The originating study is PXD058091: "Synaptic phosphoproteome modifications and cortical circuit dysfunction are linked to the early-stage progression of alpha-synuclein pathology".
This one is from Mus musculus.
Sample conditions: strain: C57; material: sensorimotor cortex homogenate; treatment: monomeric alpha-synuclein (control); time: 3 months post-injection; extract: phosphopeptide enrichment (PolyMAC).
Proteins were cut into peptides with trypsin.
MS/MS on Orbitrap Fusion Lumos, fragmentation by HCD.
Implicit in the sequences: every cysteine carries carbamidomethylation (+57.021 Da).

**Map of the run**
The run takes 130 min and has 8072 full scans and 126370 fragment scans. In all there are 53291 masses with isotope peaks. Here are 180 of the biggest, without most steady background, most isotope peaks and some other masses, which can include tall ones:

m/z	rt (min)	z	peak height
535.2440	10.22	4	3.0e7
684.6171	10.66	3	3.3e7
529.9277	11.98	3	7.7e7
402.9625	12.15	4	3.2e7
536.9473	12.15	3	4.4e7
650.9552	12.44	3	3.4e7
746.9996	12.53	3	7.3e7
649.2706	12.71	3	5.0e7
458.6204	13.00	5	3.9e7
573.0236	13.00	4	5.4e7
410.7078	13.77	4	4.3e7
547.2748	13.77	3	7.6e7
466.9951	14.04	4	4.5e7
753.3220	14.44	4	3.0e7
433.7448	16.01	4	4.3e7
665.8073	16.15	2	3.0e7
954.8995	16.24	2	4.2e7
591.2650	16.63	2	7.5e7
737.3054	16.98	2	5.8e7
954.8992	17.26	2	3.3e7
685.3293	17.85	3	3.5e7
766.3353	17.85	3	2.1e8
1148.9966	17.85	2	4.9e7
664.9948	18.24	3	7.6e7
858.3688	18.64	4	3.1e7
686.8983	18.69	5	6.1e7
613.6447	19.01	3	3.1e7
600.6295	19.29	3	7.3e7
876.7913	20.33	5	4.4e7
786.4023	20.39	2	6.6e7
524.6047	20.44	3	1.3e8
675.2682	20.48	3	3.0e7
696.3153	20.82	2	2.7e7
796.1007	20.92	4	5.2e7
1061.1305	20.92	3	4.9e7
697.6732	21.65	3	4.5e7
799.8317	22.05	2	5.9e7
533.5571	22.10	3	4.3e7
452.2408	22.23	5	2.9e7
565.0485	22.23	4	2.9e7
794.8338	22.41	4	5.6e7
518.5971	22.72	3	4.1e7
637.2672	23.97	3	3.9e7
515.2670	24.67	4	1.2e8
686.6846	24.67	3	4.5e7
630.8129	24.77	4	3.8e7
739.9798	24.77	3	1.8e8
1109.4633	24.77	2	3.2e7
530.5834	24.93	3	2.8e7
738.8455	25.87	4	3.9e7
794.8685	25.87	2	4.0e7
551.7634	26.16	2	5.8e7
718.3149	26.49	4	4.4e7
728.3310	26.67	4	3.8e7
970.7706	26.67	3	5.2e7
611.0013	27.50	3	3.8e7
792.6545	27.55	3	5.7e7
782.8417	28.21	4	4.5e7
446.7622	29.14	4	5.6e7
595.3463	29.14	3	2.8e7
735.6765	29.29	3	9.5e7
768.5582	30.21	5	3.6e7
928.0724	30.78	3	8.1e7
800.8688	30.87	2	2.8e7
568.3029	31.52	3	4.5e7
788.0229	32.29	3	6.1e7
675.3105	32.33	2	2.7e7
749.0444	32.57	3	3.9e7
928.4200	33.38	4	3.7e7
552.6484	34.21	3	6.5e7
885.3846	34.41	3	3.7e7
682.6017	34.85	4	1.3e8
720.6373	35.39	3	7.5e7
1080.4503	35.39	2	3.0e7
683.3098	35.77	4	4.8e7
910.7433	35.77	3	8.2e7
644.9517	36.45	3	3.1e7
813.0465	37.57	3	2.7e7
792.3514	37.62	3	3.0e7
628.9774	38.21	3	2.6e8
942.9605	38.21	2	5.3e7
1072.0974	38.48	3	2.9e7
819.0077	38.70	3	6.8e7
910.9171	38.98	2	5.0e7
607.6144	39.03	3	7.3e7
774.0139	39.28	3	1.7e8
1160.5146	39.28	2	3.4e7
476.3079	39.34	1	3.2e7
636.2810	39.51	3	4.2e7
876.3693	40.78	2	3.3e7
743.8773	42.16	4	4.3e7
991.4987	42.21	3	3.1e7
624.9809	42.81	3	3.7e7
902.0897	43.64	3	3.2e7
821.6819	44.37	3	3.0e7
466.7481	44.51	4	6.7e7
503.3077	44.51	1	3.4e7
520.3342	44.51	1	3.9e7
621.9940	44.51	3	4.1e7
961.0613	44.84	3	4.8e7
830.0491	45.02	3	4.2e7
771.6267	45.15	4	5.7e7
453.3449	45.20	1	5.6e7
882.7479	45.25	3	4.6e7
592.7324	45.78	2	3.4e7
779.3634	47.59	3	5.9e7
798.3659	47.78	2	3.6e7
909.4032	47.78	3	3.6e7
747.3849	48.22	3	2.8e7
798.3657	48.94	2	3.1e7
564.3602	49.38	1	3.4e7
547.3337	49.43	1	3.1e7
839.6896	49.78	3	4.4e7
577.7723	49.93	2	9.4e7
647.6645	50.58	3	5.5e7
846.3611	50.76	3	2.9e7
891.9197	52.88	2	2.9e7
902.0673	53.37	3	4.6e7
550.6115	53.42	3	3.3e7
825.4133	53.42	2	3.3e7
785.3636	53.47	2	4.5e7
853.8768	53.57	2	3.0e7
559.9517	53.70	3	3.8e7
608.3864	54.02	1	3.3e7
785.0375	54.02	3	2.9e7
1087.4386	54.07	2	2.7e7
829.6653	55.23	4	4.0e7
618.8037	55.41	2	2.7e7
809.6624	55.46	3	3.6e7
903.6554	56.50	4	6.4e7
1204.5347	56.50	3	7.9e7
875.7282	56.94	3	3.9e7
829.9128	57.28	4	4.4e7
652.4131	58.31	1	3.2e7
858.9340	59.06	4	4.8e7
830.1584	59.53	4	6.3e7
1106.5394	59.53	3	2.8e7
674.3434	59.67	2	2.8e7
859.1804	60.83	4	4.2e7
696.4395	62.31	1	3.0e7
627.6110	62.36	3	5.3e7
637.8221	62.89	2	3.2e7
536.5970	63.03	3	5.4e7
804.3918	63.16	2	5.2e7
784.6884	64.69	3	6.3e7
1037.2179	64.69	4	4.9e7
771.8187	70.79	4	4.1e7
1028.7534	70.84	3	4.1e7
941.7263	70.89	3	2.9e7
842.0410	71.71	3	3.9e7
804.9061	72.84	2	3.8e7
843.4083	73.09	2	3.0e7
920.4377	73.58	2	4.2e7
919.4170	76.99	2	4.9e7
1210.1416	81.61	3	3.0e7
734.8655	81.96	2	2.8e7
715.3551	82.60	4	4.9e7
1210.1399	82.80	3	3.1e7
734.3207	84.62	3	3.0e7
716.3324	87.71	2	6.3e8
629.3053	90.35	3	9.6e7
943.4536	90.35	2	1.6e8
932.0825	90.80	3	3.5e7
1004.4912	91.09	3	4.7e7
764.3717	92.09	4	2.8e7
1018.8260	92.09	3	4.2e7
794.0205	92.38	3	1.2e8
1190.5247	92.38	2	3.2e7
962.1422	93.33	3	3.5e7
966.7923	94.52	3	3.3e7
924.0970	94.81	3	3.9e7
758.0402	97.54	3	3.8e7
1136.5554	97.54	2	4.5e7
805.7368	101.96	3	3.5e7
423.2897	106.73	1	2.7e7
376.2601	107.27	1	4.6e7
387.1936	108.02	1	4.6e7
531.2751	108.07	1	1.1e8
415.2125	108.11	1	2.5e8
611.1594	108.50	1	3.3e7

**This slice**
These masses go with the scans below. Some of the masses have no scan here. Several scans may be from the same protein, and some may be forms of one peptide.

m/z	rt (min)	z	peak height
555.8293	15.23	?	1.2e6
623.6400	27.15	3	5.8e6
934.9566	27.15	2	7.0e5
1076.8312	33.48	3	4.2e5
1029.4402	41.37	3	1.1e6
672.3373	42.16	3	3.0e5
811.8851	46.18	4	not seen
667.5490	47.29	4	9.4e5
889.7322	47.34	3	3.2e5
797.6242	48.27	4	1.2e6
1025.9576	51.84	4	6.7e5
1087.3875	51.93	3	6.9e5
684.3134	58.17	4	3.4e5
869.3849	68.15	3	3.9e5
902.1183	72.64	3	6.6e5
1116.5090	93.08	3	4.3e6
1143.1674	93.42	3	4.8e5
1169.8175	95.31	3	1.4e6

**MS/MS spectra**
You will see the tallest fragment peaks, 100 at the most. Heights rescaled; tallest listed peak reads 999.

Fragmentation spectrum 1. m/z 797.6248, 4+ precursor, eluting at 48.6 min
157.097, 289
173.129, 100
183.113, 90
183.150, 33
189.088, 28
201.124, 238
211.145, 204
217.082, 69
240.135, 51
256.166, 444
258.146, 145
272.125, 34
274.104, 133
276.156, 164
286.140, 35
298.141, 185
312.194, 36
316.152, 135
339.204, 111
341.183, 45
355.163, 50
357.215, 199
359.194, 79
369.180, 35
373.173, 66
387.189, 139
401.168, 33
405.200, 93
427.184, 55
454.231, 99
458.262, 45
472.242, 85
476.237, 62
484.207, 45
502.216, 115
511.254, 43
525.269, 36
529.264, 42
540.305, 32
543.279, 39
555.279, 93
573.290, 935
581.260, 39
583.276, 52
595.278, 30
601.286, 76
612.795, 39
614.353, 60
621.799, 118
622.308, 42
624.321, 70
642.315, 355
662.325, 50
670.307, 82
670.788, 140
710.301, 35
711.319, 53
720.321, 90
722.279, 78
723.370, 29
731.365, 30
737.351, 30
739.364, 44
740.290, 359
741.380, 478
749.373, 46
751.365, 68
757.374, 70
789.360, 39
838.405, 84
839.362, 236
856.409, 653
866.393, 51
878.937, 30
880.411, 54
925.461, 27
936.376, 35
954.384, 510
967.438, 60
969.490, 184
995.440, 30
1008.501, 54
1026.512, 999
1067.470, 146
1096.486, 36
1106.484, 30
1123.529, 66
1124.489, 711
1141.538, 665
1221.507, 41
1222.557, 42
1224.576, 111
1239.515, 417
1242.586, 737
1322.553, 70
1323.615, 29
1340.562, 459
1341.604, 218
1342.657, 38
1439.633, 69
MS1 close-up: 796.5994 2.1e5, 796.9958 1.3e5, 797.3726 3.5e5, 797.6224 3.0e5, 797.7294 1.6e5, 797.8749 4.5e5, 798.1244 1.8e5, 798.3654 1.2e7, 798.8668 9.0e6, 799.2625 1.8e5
Explained peaks: {"y14++": 856.409, "b8": 741.380, "b11 +GVE": 1026.512, "b13 +SE": 1242.586, "b8-H2O": 723.370, "b11-H2O": 1008.501, "b13-H2O": 1224.576, "internal GVE": 286.140, "internal VES-H2O": 298.141, "internal VES": 316.152, "internal GVES": 373.173}
Match: AGAEEIIGGVESEPHSRPYMAY(ph)VNTSSKK (confidence 25%) / AGAEEIIGGVESEPHSRPY(ph)MAYVNTSSKK (confidence 20%)
Too few site-determining ions to place the modification firmly.
Protein: Mast cell protease-9 (Mcpt9, Q9EPR0), if the peptide is right

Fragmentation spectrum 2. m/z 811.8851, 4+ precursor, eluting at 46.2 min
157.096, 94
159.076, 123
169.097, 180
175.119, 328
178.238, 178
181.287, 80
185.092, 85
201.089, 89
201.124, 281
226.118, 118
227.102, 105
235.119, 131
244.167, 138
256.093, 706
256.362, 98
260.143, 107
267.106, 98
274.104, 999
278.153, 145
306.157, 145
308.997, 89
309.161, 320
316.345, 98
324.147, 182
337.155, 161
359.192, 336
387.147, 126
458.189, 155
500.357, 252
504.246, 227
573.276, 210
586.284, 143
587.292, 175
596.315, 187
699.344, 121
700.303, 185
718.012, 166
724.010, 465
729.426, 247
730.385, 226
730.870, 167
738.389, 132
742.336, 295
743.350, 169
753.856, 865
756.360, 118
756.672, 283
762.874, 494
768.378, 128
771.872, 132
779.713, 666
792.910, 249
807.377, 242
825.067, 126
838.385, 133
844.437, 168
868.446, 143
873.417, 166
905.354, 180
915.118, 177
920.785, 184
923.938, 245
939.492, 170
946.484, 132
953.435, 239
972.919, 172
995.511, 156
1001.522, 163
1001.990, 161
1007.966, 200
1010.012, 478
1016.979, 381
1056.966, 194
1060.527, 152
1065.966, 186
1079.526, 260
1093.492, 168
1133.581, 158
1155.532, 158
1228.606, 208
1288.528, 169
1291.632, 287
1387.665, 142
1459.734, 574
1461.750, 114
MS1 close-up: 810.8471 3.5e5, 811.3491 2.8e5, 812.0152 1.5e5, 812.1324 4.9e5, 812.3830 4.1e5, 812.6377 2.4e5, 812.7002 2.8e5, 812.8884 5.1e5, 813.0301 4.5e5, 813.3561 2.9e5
Explained peaks: {"y1 +R": 175.119, "y4 +VII": 500.357, "y6 +ND": 729.426, "y7 +D": 844.437, "y10 +STT": 1133.581, "y12 +GT": 1291.632, "y14 +PA": 1459.734, "y14++": 730.385, "y19++": 1010.012, "y20++ +S(ph)": 1093.492, "y27+++": 953.435, "b2 +AS": 159.076, "b3 +D": 274.104, "b3-H2O": 256.093, "prec-H2O++++": 807.377, "internal PAG": 226.118, "internal HPA": 306.157, "internal PSSD": 387.147, "internal PSSDA": 458.189, "internal PSSDAK": 586.284}
Match: ASDIPSSDAKSS(ph)PPVEHPAGTSTTDNDVIIR (confidence 50%) / ASDIPS(ph)SDAKSSPPVEHPAGTSTTDNDVIIR (confidence 15%) / ASDIPSS(ph)DAKSSPPVEHPAGTSTTDNDVIIR (confidence 10%) / ASDIPSSDAKS(ph)SPPVEHPAGTSTTDNDVIIR (confidence 10%)
Too few site-determining ions to place the modification firmly.
Protein: Ankycorbin (Rai14, Q9EP71)

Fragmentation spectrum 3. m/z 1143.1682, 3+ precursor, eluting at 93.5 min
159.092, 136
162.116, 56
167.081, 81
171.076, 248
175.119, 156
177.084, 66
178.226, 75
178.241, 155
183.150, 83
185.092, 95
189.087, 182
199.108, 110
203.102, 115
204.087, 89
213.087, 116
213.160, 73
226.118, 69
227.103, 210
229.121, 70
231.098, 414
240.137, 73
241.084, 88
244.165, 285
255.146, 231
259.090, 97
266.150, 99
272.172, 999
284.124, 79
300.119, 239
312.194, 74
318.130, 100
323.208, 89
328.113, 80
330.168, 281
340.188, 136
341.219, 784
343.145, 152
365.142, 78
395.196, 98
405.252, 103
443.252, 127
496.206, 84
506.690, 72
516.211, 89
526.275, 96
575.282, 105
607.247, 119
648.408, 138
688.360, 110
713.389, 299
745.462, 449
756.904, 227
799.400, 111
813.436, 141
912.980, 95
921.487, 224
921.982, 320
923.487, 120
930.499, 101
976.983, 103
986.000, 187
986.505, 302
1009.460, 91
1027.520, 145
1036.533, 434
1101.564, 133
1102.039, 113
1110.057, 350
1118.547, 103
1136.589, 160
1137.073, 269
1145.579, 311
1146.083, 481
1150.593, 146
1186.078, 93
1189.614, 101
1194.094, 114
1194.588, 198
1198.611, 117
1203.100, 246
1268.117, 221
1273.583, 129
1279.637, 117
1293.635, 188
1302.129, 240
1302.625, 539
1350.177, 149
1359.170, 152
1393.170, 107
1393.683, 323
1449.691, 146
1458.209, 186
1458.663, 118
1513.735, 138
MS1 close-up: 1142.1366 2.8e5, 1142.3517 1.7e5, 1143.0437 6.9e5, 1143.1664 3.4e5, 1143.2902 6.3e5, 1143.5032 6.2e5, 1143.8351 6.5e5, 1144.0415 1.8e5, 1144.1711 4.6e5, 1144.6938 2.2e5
Explained peaks: {"y1 +R": 175.119, "y2 +P": 272.172, "y5 +SSE": 575.282, "y6 +L": 688.360, "y8 +EL": 930.499, "y12++": 713.389, "y13++ +S": 756.904, "y14++ +L": 813.436, "y16++ +SE": 921.487, "y17++ +E": 986.000, "y18++ +T": 1036.533, "y19++ +F": 1110.057, "y20++ +A": 1145.579, "y21++ +D": 1203.100, "b2 +ST": 189.087, "b3 +E": 318.130, "y2-NH3": 255.146, "y10-NH3": 1198.611, "y16-NH3++": 912.980, "y17-H2O++": 976.983, "y18-H2O++": 1027.520, "y19-NH3++": 1101.564, "y20-H2O++": 1136.589, "y20-NH3++": 1137.073, "y21-H2O++": 1194.094, "y21-NH3++": 1194.588, "y23-H3PO4++": 1302.129, "b2-H2O": 171.076, "b3-H2O": 300.119, "internal SEL": 330.168, "internal ELLS": 443.252, "y16++ M+1": 921.982, "y17++ M+1": 986.505, "y20++ M+1": 1146.083, "y23-H3PO4++ M+1": 1302.625}
Match: STEES(ph)LS(ph)EDAFTESELSPIREELLSSEPR (confidence 95%)
Protein: Oxidation resistance protein 1 (Oxr1, Q4KMM3)

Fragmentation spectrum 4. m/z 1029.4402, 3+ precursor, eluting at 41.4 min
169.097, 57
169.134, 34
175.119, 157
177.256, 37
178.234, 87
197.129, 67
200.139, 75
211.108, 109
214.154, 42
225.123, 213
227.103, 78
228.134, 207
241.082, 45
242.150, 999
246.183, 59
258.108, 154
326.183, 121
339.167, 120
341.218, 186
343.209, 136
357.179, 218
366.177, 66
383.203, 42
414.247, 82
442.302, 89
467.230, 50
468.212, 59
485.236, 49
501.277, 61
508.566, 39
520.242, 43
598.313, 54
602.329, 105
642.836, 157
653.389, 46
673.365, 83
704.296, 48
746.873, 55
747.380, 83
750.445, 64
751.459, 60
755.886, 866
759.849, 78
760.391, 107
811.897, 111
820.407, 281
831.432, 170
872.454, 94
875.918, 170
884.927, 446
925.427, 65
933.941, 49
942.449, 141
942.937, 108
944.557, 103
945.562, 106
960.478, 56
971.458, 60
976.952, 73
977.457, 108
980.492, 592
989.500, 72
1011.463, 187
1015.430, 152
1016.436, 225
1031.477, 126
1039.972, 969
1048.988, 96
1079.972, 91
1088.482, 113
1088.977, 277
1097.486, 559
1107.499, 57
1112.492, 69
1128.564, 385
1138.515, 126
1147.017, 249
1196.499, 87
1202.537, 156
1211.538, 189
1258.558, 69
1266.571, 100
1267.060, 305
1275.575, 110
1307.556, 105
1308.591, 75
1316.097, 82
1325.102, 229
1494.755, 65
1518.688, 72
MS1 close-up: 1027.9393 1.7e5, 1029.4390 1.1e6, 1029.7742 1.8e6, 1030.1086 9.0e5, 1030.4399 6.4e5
Explained peaks: {"y1 +R": 175.119, "y3 +PA": 343.209, "y4 +A": 414.247, "y5 +S": 501.277, "y6 +T": 602.329, "y7 +A": 673.365, "y8 +S": 760.391, "y9 +A": 831.432, "y10 +E": 960.478, "y12 +PA": 1128.564, "y13++ +R": 642.836, "y15++ +PE": 755.886, "y16++ +E": 820.407, "y17++ +E": 884.927, "y18++ +D": 942.449, "b2 +IQ": 242.150, "b3 +V": 341.218, "b5 +QE": 598.313, "y3-NH3": 326.183, "y15-H2O++": 746.873, "y16-NH3++": 811.897, "y17-H2O++": 875.918, "y19-H3PO4++": 976.952, "b2-NH3": 225.123, "a2": 214.154, "internal PA": 169.097, "internal QV-CO": 200.139, "internal EP": 227.103, "internal QV": 228.134, "internal QE": 258.108, "internal VQE-H2O": 339.167, "internal VQE": 357.179, "internal PER": 383.203, "internal QVQE": 485.236, "y15-H2O++ M+1": 747.380, "y19-H3PO4++ M+1": 977.457}
Match: IQVQEVDGS(ph)S(ph)DEEPERPAEASATSAPAR (confidence 99%)
Protein: Sperm-associated antigen 1 (Spag1, Q80ZX8)

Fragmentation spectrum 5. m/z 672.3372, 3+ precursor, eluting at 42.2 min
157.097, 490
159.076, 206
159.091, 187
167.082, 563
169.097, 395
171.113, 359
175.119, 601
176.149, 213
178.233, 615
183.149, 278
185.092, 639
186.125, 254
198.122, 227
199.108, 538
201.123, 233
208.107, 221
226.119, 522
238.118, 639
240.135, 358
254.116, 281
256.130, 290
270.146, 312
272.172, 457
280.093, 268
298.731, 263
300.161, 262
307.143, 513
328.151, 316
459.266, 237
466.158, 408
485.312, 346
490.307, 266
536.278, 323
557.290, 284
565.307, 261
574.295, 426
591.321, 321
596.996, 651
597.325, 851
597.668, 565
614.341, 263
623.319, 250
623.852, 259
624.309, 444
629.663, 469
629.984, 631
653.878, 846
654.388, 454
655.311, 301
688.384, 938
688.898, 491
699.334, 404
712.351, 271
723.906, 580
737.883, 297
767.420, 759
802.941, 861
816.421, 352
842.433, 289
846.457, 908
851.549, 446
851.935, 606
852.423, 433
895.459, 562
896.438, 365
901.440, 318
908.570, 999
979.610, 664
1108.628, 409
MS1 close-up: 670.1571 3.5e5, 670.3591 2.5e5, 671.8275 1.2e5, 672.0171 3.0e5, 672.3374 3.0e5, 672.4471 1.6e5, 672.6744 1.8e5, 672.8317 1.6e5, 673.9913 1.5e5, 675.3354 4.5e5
Explained peaks: {"y4": 485.312, "y7 +PLR": 851.549, "y8 +G": 908.570, "y9 +A": 979.610, "y9++": 490.307, "y12++ +PTE": 653.878, "y15++ +SAS(ph)": 816.421, "y16++ +A": 851.935, "y17++ +S": 895.459, "b3 +GAP": 226.119, "y13-H3PO4++": 688.384, "y14-H3PO4++": 723.906, "y15-H3PO4++": 767.420, "y16-H3PO4++": 802.941, "y17-H3PO4++": 846.457, "b3-H2O": 208.107, "a3": 198.122, "internal APS-H2O": 238.118, "internal APS": 256.130, "internal PTE": 328.151}
Match: GAPSASAS(ph)PTEAGPLRPQIK (confidence 99%)
Protein: Transcription factor SOX-8 (Sox8, Q04886)

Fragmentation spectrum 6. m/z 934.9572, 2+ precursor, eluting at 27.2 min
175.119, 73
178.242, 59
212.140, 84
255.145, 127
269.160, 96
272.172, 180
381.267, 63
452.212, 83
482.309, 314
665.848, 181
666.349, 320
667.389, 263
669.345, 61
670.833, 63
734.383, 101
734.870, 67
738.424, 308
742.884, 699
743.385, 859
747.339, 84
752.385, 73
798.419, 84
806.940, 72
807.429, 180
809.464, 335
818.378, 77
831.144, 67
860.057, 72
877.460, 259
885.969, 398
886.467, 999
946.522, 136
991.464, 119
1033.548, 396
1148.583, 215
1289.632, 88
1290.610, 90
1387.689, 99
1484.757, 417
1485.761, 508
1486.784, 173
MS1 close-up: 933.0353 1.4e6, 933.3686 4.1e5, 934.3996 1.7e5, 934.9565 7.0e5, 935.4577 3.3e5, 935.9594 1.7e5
Explained peaks: {"y1 +R": 175.119, "y2 +P": 272.172, "y4 +PL": 482.309, "y6 +GQ": 667.389, "y7 +A": 738.424, "y8 +A": 809.464, "y9 +H": 946.522, "y10 +S": 1033.548, "y11 +D": 1148.583, "y2-NH3": 255.145, "y13-H3PO4++": 665.848, "y15-H3PO4": 1484.757, "y15-H3PO4++": 742.884, "b3-H2O": 269.160, "b14-H3PO4": 1289.632, "prec-H3PO4++": 885.969, "y15-H3PO4++ M+1": 743.385, "y15-H3PO4 M+1": 1485.761}
Match: GTKPGS(ph)LDSHAAGQPLPR (confidence 99%)
Protein: 1-phosphatidylinositol 4,5-bisphosphate phosphodiesterase eta-2 (Plch2, A2AP18)

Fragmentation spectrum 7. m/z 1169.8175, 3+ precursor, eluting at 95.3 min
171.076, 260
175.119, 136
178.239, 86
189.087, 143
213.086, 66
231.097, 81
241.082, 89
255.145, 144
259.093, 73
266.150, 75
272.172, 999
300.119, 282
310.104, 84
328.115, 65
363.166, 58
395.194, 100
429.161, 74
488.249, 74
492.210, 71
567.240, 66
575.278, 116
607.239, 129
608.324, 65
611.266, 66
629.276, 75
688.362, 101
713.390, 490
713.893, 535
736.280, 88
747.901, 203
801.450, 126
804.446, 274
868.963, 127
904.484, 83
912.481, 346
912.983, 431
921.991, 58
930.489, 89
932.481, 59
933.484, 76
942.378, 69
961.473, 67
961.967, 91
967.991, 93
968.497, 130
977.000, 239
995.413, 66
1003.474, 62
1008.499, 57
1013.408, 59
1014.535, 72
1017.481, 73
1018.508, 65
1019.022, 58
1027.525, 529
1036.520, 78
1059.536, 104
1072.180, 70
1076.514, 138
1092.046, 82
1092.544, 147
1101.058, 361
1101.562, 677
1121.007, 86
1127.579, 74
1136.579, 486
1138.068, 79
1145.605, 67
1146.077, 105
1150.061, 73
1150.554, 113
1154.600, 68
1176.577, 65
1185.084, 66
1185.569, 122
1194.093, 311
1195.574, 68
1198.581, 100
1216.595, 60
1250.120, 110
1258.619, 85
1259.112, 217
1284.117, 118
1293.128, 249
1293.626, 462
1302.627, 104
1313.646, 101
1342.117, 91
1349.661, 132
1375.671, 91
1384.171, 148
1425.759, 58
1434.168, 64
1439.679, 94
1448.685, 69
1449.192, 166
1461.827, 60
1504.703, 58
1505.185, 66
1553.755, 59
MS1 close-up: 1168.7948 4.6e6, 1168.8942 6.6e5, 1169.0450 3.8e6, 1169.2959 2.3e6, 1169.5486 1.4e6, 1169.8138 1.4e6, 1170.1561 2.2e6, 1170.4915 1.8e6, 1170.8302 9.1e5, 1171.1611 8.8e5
Relative to scan 3, the neutral mass is about 79.95 Da heavier. The peaks in common include scan 3's b2, y1, y2, y5, y6, y8 and y12++. Shifted by that mass, divided by the ion's charge: scan 3's y16++ to 961.473, y18++ to 1076.514, y20++ to 1185.569.
Explained peaks: {"y1 +R": 175.119, "y2 +P": 272.172, "y4 +SE": 488.249, "y5 +S": 575.278, "y6 +L": 688.362, "y7 +L": 801.450, "y8 +E": 930.489, "y9 +E": 1059.536, "y10++ +R": 608.324, "y12 +PI": 1425.759, "y12++": 713.390, "y16++": 961.473, "y18++ +TE": 1076.514, "y19++ +F": 1150.061, "y20++ +A": 1185.569, "b2 +ST": 189.087, "y2-NH3": 255.145, "y8-H2O": 912.481, "y13-H3PO4++": 747.901, "y14-H3PO4++": 804.446, "y15-H3PO4++": 868.963, "y17-H3PO4++": 977.000, "y17-NH3++": 1017.481, "y18-H3PO4++": 1027.525, "y19-H3PO4++": 1101.058, "y20-H3PO4++": 1136.579, "y20-H2O++": 1176.577, "y21-H3PO4++": 1194.093, "y22-H3PO4++": 1258.619, "y23-H3PO4++": 1342.117, "b2-H2O": 171.076, "b3-H2O": 300.119, "b4-H2O": 429.161, "b6-H3PO4": 629.276, "internal TE-H2O": 213.086, "internal TE": 231.097, "internal EE-H2O": 241.082, "internal EE": 259.093, "y12++ M+1": 713.893, "y16++ M+1": 961.967, "y19-H3PO4++ M+1": 1101.562, "y19++ M+1": 1150.554, "y22-H3PO4++ M+1": 1259.112}
Match: STEES(ph)LS(ph)EDAFTESELS(ph)PIREELLSSEPR (confidence 80%) / S(ph)TEESLS(ph)EDAFTESELS(ph)PIREELLSSEPR (confidence 10%) / ST(ph)EESLS(ph)EDAFTESELS(ph)PIREELLSSEPR (confidence 5%)
Too few site-determining ions to place the modification firmly.
Protein: Oxidation resistance protein 1 (Oxr1, Q4KMM3)

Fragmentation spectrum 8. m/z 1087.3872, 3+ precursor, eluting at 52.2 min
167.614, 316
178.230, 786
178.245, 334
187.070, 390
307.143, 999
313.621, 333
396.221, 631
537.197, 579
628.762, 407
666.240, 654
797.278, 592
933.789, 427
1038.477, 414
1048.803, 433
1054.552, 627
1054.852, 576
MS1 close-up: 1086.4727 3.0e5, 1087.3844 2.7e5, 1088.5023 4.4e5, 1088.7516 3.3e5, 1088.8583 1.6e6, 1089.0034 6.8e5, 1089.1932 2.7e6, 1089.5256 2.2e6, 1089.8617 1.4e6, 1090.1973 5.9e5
Explained peaks: {"y2 +CK": 307.143, "y4 +DD": 537.197, "y5 +E": 666.240, "y6 +M": 797.278, "b4": 396.221, "internal DA": 187.070}
Match: LPANISEDAEEGEVS(ph)DEDS(ph)ADEMEDDCK with an M+1 precursor (confidence 35%) / LPANIS(ph)EDAEEGEVS(ph)DEDSADEMEDDCK with an M+1 precursor (confidence 10%) / LPANIS(ph)EDAEEGEVSDEDS(ph)ADEMEDDCK with an M+1 precursor (confidence 10%)
Too few site-determining ions to place the modification firmly.
Protein: 1-phosphatidylinositol 4,5-bisphosphate phosphodiesterase eta-2 (Plch2, A2AP18), if the peptide is right

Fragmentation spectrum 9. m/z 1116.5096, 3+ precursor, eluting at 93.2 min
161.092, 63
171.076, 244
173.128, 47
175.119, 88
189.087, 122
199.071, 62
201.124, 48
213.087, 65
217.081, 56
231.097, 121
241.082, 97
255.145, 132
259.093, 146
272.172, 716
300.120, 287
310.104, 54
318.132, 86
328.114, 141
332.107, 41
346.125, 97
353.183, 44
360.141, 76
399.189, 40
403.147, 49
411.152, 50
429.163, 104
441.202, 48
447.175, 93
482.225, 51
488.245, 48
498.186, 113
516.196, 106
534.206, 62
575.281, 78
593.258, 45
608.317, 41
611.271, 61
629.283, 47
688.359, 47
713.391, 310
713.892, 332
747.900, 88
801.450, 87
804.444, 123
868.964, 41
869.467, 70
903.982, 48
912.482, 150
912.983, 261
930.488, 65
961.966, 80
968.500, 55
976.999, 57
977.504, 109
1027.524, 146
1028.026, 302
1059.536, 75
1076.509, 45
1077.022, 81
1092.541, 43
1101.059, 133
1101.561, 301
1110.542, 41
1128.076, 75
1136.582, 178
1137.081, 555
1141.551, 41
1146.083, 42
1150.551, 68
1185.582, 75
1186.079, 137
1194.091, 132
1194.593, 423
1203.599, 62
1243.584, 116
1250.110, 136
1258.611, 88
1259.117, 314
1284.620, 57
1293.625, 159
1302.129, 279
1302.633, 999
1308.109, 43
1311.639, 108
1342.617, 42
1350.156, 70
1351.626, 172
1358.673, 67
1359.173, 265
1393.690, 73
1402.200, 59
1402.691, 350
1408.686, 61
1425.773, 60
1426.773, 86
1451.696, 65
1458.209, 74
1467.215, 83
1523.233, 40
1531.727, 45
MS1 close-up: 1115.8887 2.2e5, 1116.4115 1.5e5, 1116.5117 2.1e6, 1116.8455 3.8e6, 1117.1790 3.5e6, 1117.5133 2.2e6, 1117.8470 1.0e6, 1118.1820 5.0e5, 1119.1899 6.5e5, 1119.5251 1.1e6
Relative to scan 3, the neutral mass is about 79.98 Da lighter. The peaks in common include that scan's b2, b3, y1, y2, y5, y6, y8 and y12++.
Explained peaks: {"y1 +R": 175.119, "y2 +P": 272.172, "y4 +SE": 488.245, "y5 +S": 575.281, "y6 +L": 688.359, "y7 +L": 801.450, "y8 +E": 930.488, "y9 +E": 1059.536, "y10++ +R": 608.317, "y12 +PI": 1425.773, "y12++": 713.391, "y18++": 1076.509, "y20++ +AF": 1185.582, "b2 +ST": 189.087, "b3 +E": 318.132, "b4 +E": 447.175, "b5 +S": 534.206, "y2-NH3": 255.145, "y8-H2O": 912.482, "y13-H3PO4++": 747.900, "y14-H3PO4++": 804.444, "y15-H3PO4++": 868.964, "y17-H3PO4++": 976.999, "y18-H3PO4++": 1027.524, "y19-H3PO4++": 1101.059, "y19-NH3++": 1141.551, "y20-H3PO4++": 1136.582, "y21-H3PO4++": 1194.091, "y22-H3PO4++": 1258.611, "y23-H3PO4++": 1302.129, "y23-NH3++": 1342.617, "y24-H3PO4++": 1358.673, "y25-H3PO4++": 1402.200, "b2-H2O": 171.076, "b3-H2O": 300.120, "b4-H2O": 429.163, "b5-H2O": 516.196, "b6-H2O": 629.283, "a2": 161.092, "internal EES-H2O": 328.114, "internal SED": 332.107, "internal EES": 346.125, "internal TEE": 360.141, "internal SEDA": 403.147, "y12++ M+1": 713.892, "y15-H3PO4++ M+1": 869.467, "y17-H3PO4++ M+1": 977.504, "y18-H3PO4++ M+1": 1028.026, "y19-H3PO4++ M+1": 1101.561, "y20++ M+1": 1186.079, "y12 M+1": 1426.773}
Match: STEESLSEDAFTESELS(ph)PIREELLSSEPR (confidence 99%)
Protein: Oxidation resistance protein 1 (Oxr1, Q4KMM3)

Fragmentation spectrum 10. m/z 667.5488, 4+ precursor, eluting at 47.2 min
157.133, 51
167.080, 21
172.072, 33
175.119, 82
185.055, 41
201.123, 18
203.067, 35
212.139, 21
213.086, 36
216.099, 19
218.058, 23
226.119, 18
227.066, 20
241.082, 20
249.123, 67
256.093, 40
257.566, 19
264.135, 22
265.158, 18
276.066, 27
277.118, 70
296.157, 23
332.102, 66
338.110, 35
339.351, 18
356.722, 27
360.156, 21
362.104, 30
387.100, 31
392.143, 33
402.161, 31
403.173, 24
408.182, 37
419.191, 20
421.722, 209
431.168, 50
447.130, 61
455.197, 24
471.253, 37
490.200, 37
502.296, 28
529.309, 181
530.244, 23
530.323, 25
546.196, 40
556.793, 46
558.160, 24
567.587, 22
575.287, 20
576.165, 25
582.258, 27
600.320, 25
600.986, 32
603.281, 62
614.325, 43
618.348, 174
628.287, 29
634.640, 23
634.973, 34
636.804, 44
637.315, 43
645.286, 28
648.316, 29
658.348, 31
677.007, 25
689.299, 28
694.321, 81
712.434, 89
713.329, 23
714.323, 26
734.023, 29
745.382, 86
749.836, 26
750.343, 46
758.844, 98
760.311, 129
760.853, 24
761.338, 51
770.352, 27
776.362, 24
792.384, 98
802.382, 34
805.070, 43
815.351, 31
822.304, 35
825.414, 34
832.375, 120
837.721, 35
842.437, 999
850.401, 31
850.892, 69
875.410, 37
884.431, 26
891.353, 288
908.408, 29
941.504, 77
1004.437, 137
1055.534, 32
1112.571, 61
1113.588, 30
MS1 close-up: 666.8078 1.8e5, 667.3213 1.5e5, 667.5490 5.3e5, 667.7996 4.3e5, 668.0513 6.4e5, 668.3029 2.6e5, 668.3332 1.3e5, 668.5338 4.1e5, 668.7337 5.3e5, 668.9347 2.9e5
Explained peaks: {"y1 +R": 175.119, "y4 +PKE": 529.309, "y4++": 265.158, "y5 +E": 658.348, "y6 +S": 745.382, "y7 +P": 842.437, "y7++": 421.722, "y8 +V": 941.504, "y8++": 471.253, "y9 +N": 1055.534, "y10 +G": 1112.571, "y10++": 556.793, "y11++ +C": 636.804, "y12++ +D": 694.321, "y13++ +E": 758.844, "y14++ +F": 832.375, "b2 +DS": 203.067, "b4 +AQ": 402.161, "b6 +KD": 645.286, "b7 +D": 760.311, "b8 +M": 891.353, "b9 +I": 1004.437, "y7-NH3": 825.414, "y11-NH3++": 628.287, "y13-H2O++": 749.836, "b2-H2O": 185.055, "b3-H2O": 256.093, "internal GN": 172.072, "internal CG": 218.058, "internal FE-CO": 249.123, "internal DC": 276.066, "internal FE": 277.118, "internal CGN": 332.102, "internal DMI": 360.156, "internal DDM": 362.104, "internal FED": 392.143, "internal CGNV": 431.168, "internal DCGN": 447.130, "internal KDDM": 490.200}
Match: DSAQKDDMIFEDCGNVPSEPKER (confidence 99%)
Protein: Sodium/potassium-transporting ATPase subunit beta-1 (Atp1b1, P14094)

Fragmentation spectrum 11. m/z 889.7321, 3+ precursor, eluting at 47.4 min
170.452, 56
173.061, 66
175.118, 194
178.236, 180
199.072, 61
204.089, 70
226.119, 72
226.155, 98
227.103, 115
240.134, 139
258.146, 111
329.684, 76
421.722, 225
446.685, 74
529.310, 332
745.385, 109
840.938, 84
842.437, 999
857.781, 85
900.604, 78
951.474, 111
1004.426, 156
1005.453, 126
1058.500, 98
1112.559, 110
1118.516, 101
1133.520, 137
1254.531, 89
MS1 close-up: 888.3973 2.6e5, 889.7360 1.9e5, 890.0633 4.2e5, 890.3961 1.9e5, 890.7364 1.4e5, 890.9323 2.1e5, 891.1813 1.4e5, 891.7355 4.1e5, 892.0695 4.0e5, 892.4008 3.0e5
Same neutral mass as scan 10, at another charge and at about the same time. Recurring here: scan 10's b9, y1, y4, y6, y7, y7++ and y10.
Explained peaks: {"y1 +R": 175.118, "y4 +PKE": 529.310, "y5++ +E": 329.684, "y6 +S": 745.385, "y7 +P": 842.437, "y7++": 421.722, "y10 +GNV": 1112.559, "y19++": 1133.520, "b9": 1004.426, "internal PK": 226.155, "internal EP": 227.103, "internal KE-H2O": 240.134, "internal KE": 258.146}
Match: DSAQKDDMIFEDCGNVPSEPKER (confidence 90%)
Protein: Sodium/potassium-transporting ATPase subunit beta-1 (Atp1b1, P14094)

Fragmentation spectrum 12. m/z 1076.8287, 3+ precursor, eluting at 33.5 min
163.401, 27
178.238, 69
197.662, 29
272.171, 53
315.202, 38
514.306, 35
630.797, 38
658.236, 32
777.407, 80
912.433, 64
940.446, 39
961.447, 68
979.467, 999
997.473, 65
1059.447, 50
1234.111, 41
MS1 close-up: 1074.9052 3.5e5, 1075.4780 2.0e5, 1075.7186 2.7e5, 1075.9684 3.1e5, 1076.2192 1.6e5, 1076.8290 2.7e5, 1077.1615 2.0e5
Explained peaks: none
Match: not identified

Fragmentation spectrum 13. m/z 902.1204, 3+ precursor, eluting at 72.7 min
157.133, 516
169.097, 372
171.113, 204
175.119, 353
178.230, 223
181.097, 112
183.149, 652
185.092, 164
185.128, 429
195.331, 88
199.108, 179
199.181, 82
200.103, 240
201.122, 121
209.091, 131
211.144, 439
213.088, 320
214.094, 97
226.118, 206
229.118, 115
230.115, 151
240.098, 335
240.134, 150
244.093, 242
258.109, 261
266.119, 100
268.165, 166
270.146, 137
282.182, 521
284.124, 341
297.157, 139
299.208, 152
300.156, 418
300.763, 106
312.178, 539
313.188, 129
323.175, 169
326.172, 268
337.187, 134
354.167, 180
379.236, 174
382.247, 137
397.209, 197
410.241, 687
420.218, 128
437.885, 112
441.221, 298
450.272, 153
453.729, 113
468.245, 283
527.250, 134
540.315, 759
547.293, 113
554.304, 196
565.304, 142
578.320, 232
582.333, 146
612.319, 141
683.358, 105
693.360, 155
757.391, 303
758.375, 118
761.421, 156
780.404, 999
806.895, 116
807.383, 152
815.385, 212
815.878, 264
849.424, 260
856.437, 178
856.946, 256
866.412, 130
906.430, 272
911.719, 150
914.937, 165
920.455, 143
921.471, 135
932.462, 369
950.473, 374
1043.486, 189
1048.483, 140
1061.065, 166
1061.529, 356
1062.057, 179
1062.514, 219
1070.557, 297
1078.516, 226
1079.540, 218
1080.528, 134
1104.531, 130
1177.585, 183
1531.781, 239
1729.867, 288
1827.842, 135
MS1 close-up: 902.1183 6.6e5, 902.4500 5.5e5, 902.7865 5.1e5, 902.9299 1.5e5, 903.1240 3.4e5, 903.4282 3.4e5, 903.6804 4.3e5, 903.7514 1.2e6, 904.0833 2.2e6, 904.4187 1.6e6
Explained peaks: {"y1 +R": 175.119, "y2 +H": 312.178, "y3 +E": 441.221, "y4 +L": 554.304, "y6 +PE": 780.404, "y14++": 815.385, "b2 +AL": 185.128, "b3 +D": 300.156, "b4 +P": 397.209, "b5 +A": 468.245, "b6 +P": 565.304, "y7-H3PO4": 849.424, "y8-H3PO4": 950.473, "y9-H3PO4": 1078.516, "y10-H3PO4": 1177.585, "y14-H3PO4": 1531.781, "y19-H2O++": 1061.529, "b6-H2O": 547.293, "a2": 157.133, "internal PLG": 268.165, "internal APL": 282.182, "internal DPA": 284.124, "internal AQP": 297.157, "internal LAQ": 313.188, "internal LDP": 326.172, "internal PAPL": 379.236, "internal PLAQ": 410.241, "internal PAPLA": 450.272}
Match: ALDPAPLAQPTPLGSVQTS(ph)PELEHR (confidence 98%)
Protein: Transmembrane protein 266 (Tmem266, Q8BZB3)

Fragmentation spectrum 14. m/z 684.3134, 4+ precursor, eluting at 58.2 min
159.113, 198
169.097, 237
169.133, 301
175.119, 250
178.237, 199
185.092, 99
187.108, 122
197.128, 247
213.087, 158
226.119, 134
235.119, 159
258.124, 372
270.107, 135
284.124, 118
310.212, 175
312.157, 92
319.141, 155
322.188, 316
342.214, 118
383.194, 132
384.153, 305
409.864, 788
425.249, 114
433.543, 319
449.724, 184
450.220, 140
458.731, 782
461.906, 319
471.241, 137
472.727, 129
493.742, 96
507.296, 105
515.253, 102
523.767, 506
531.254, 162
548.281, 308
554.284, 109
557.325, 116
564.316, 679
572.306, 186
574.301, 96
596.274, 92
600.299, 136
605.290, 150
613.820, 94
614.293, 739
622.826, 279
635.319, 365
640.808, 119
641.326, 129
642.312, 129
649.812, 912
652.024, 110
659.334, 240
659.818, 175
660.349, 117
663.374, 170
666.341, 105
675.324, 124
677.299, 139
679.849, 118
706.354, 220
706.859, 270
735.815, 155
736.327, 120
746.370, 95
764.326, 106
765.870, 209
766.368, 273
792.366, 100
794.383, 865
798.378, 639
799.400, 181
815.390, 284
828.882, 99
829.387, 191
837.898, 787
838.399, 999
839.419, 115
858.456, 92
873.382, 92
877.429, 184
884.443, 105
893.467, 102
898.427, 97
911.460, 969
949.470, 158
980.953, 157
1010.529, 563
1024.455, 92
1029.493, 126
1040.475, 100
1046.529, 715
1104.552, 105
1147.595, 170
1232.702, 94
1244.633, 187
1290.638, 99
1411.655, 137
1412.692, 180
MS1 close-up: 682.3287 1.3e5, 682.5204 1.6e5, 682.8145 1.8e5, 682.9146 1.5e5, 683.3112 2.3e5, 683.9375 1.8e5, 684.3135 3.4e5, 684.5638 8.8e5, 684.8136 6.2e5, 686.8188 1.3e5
Explained peaks: {"y1 +R": 175.119, "y2 +F": 322.188, "y3++ +E": 226.119, "y4 +P": 548.281, "y5 +S": 635.319, "y6 +Y": 798.378, "y7 +L": 911.460, "y8 +V": 1010.529, "y9 +H": 1147.595, "y9++": 574.301, "y10 +P": 1244.633, "y10++": 622.826, "y11++ +N": 679.849, "y13++ +GD": 765.870, "y14++ +G": 794.383, "y15++ +S": 837.898, "b3 +KNV": 342.214, "b5 +TE": 572.306, "b6 +S": 659.334, "b7 +S": 746.370, "y4-NH3": 531.254, "y10-H2O++": 613.820, "y15-H2O++": 828.882, "y15-NH3++": 829.387, "b4-H2O": 425.249, "b6-H2O": 641.326, "b6-NH3": 642.312, "b8-H3PO4": 815.390, "prec-H3PO4++++": 659.818, "internal GDNP": 384.153, "y13++ M+1": 766.368, "y15++ M+1": 838.399}
Match: KNVTESSS(ph)FSGGDNPHVLYSPEFR (confidence 80%) / KNVTESS(ph)SFSGGDNPHVLYSPEFR (confidence 15%)
Too few site-determining ions to place the modification firmly.
Protein: Myelin-associated glycoprotein (Mag, P20917)

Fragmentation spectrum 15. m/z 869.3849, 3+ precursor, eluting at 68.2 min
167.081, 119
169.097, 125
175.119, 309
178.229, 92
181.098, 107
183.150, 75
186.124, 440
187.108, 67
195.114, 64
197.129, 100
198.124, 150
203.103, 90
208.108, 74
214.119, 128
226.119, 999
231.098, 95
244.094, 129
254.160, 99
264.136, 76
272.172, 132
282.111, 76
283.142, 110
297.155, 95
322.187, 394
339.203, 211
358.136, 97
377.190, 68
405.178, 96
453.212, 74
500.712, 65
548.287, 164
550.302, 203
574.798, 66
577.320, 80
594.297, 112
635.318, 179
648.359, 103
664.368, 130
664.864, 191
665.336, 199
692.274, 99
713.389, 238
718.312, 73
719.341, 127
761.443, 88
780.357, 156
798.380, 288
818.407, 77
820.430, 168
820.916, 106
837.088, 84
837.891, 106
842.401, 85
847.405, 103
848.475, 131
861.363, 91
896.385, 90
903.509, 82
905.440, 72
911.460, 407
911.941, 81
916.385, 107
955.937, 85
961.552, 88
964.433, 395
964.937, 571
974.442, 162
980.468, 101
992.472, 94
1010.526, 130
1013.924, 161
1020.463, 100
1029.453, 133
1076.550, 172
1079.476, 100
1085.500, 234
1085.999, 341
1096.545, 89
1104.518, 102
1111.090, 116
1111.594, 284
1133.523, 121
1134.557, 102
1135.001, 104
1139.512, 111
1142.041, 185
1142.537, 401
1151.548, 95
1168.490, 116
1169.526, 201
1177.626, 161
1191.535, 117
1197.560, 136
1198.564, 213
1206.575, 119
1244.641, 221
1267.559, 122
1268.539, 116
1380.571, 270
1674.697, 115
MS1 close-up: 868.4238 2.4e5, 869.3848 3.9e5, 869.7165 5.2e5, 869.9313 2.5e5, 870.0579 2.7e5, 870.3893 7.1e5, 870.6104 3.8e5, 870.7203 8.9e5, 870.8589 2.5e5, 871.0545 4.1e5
Explained peaks: {"y1 +R": 175.119, "y2 +F": 322.187, "y3++ +E": 226.119, "y4 +P": 548.287, "y5 +S": 635.318, "y6 +Y": 798.380, "y7 +L": 911.460, "y8 +V": 1010.526, "y10 +PH": 1244.641, "y15++": 837.891, "b2 +NV": 214.119, "y6-H2O": 780.357, "y22-H3PO4++": 1197.560, "b3-H2O": 297.155, "b20-H3PO4++": 1029.453, "a2": 186.124}
Match: NVTES(ph)SSFSGGDNPHVLYSPEFR (confidence 30%) / NVTESS(ph)SFSGGDNPHVLYSPEFR (confidence 25%) / NVT(ph)ESSSFSGGDNPHVLYSPEFR (confidence 15%) / NVTESSS(ph)FSGGDNPHVLYSPEFR (confidence 15%)
Too few site-determining ions to place the modification firmly.
Protein: Myelin-associated glycoprotein (Mag, P20917)

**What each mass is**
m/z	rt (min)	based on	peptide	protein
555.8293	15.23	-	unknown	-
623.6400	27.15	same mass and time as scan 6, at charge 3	GTKPGS(ph)LDSHAAGQPLPR	Plch2
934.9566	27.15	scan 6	GTKPGS(ph)LDSHAAGQPLPR	Plch2
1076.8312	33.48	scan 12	unknown	-
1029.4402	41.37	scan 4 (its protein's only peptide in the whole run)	IQVQEVDGS(ph)S(ph)DEEPERPAEASATSAPAR	Spag1 (rests on one peptide)
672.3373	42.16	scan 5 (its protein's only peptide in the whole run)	GAPSASAS(ph)PTEAGPLRPQIK	Sox8 (rests on one peptide)
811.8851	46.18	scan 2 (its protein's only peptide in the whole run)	ASDIPSSDAKSS(ph)PPVEHPAGTSTTDNDVIIR (site uncertain)	Rai14 (rests on one peptide)
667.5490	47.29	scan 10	DSAQKDDMIFEDCGNVPSEPKER	Atp1b1
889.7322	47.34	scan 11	DSAQKDDMIFEDCGNVPSEPKER	Atp1b1
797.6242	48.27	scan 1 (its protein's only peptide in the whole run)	AGAEEIIGGVESEPHSRPYMAY(ph)VNTSSKK (only a guess)	Mcpt9, if the peptide is right (rests on one peptide)
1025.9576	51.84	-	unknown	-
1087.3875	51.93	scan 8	LPANISEDAEEGEVS(ph)DEDS(ph)ADEMEDDCK with an M+1 precursor (only a guess)	Plch2, if the peptide is right
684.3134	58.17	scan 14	KNVTESSS(ph)FSGGDNPHVLYSPEFR (site uncertain)	Mag
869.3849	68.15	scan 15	NVTES(ph)SSFSGGDNPHVLYSPEFR (site uncertain)	Mag
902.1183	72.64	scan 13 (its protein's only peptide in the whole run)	ALDPAPLAQPTPLGSVQTS(ph)PELEHR	Tmem266 (rests on one peptide)
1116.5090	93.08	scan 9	STEESLSEDAFTESELS(ph)PIREELLSSEPR	Oxr1
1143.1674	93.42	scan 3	STEES(ph)LS(ph)EDAFTESELSPIREELLSSEPR	Oxr1
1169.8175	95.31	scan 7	STEES(ph)LS(ph)EDAFTESELS(ph)PIREELLSSEPR (site uncertain)	Oxr1

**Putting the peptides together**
- Scans 14 and 15: 2 peptides of Myelin-associated glycoprotein (Mag, P20917). These scans cover residues 540-563 of its 627 residues.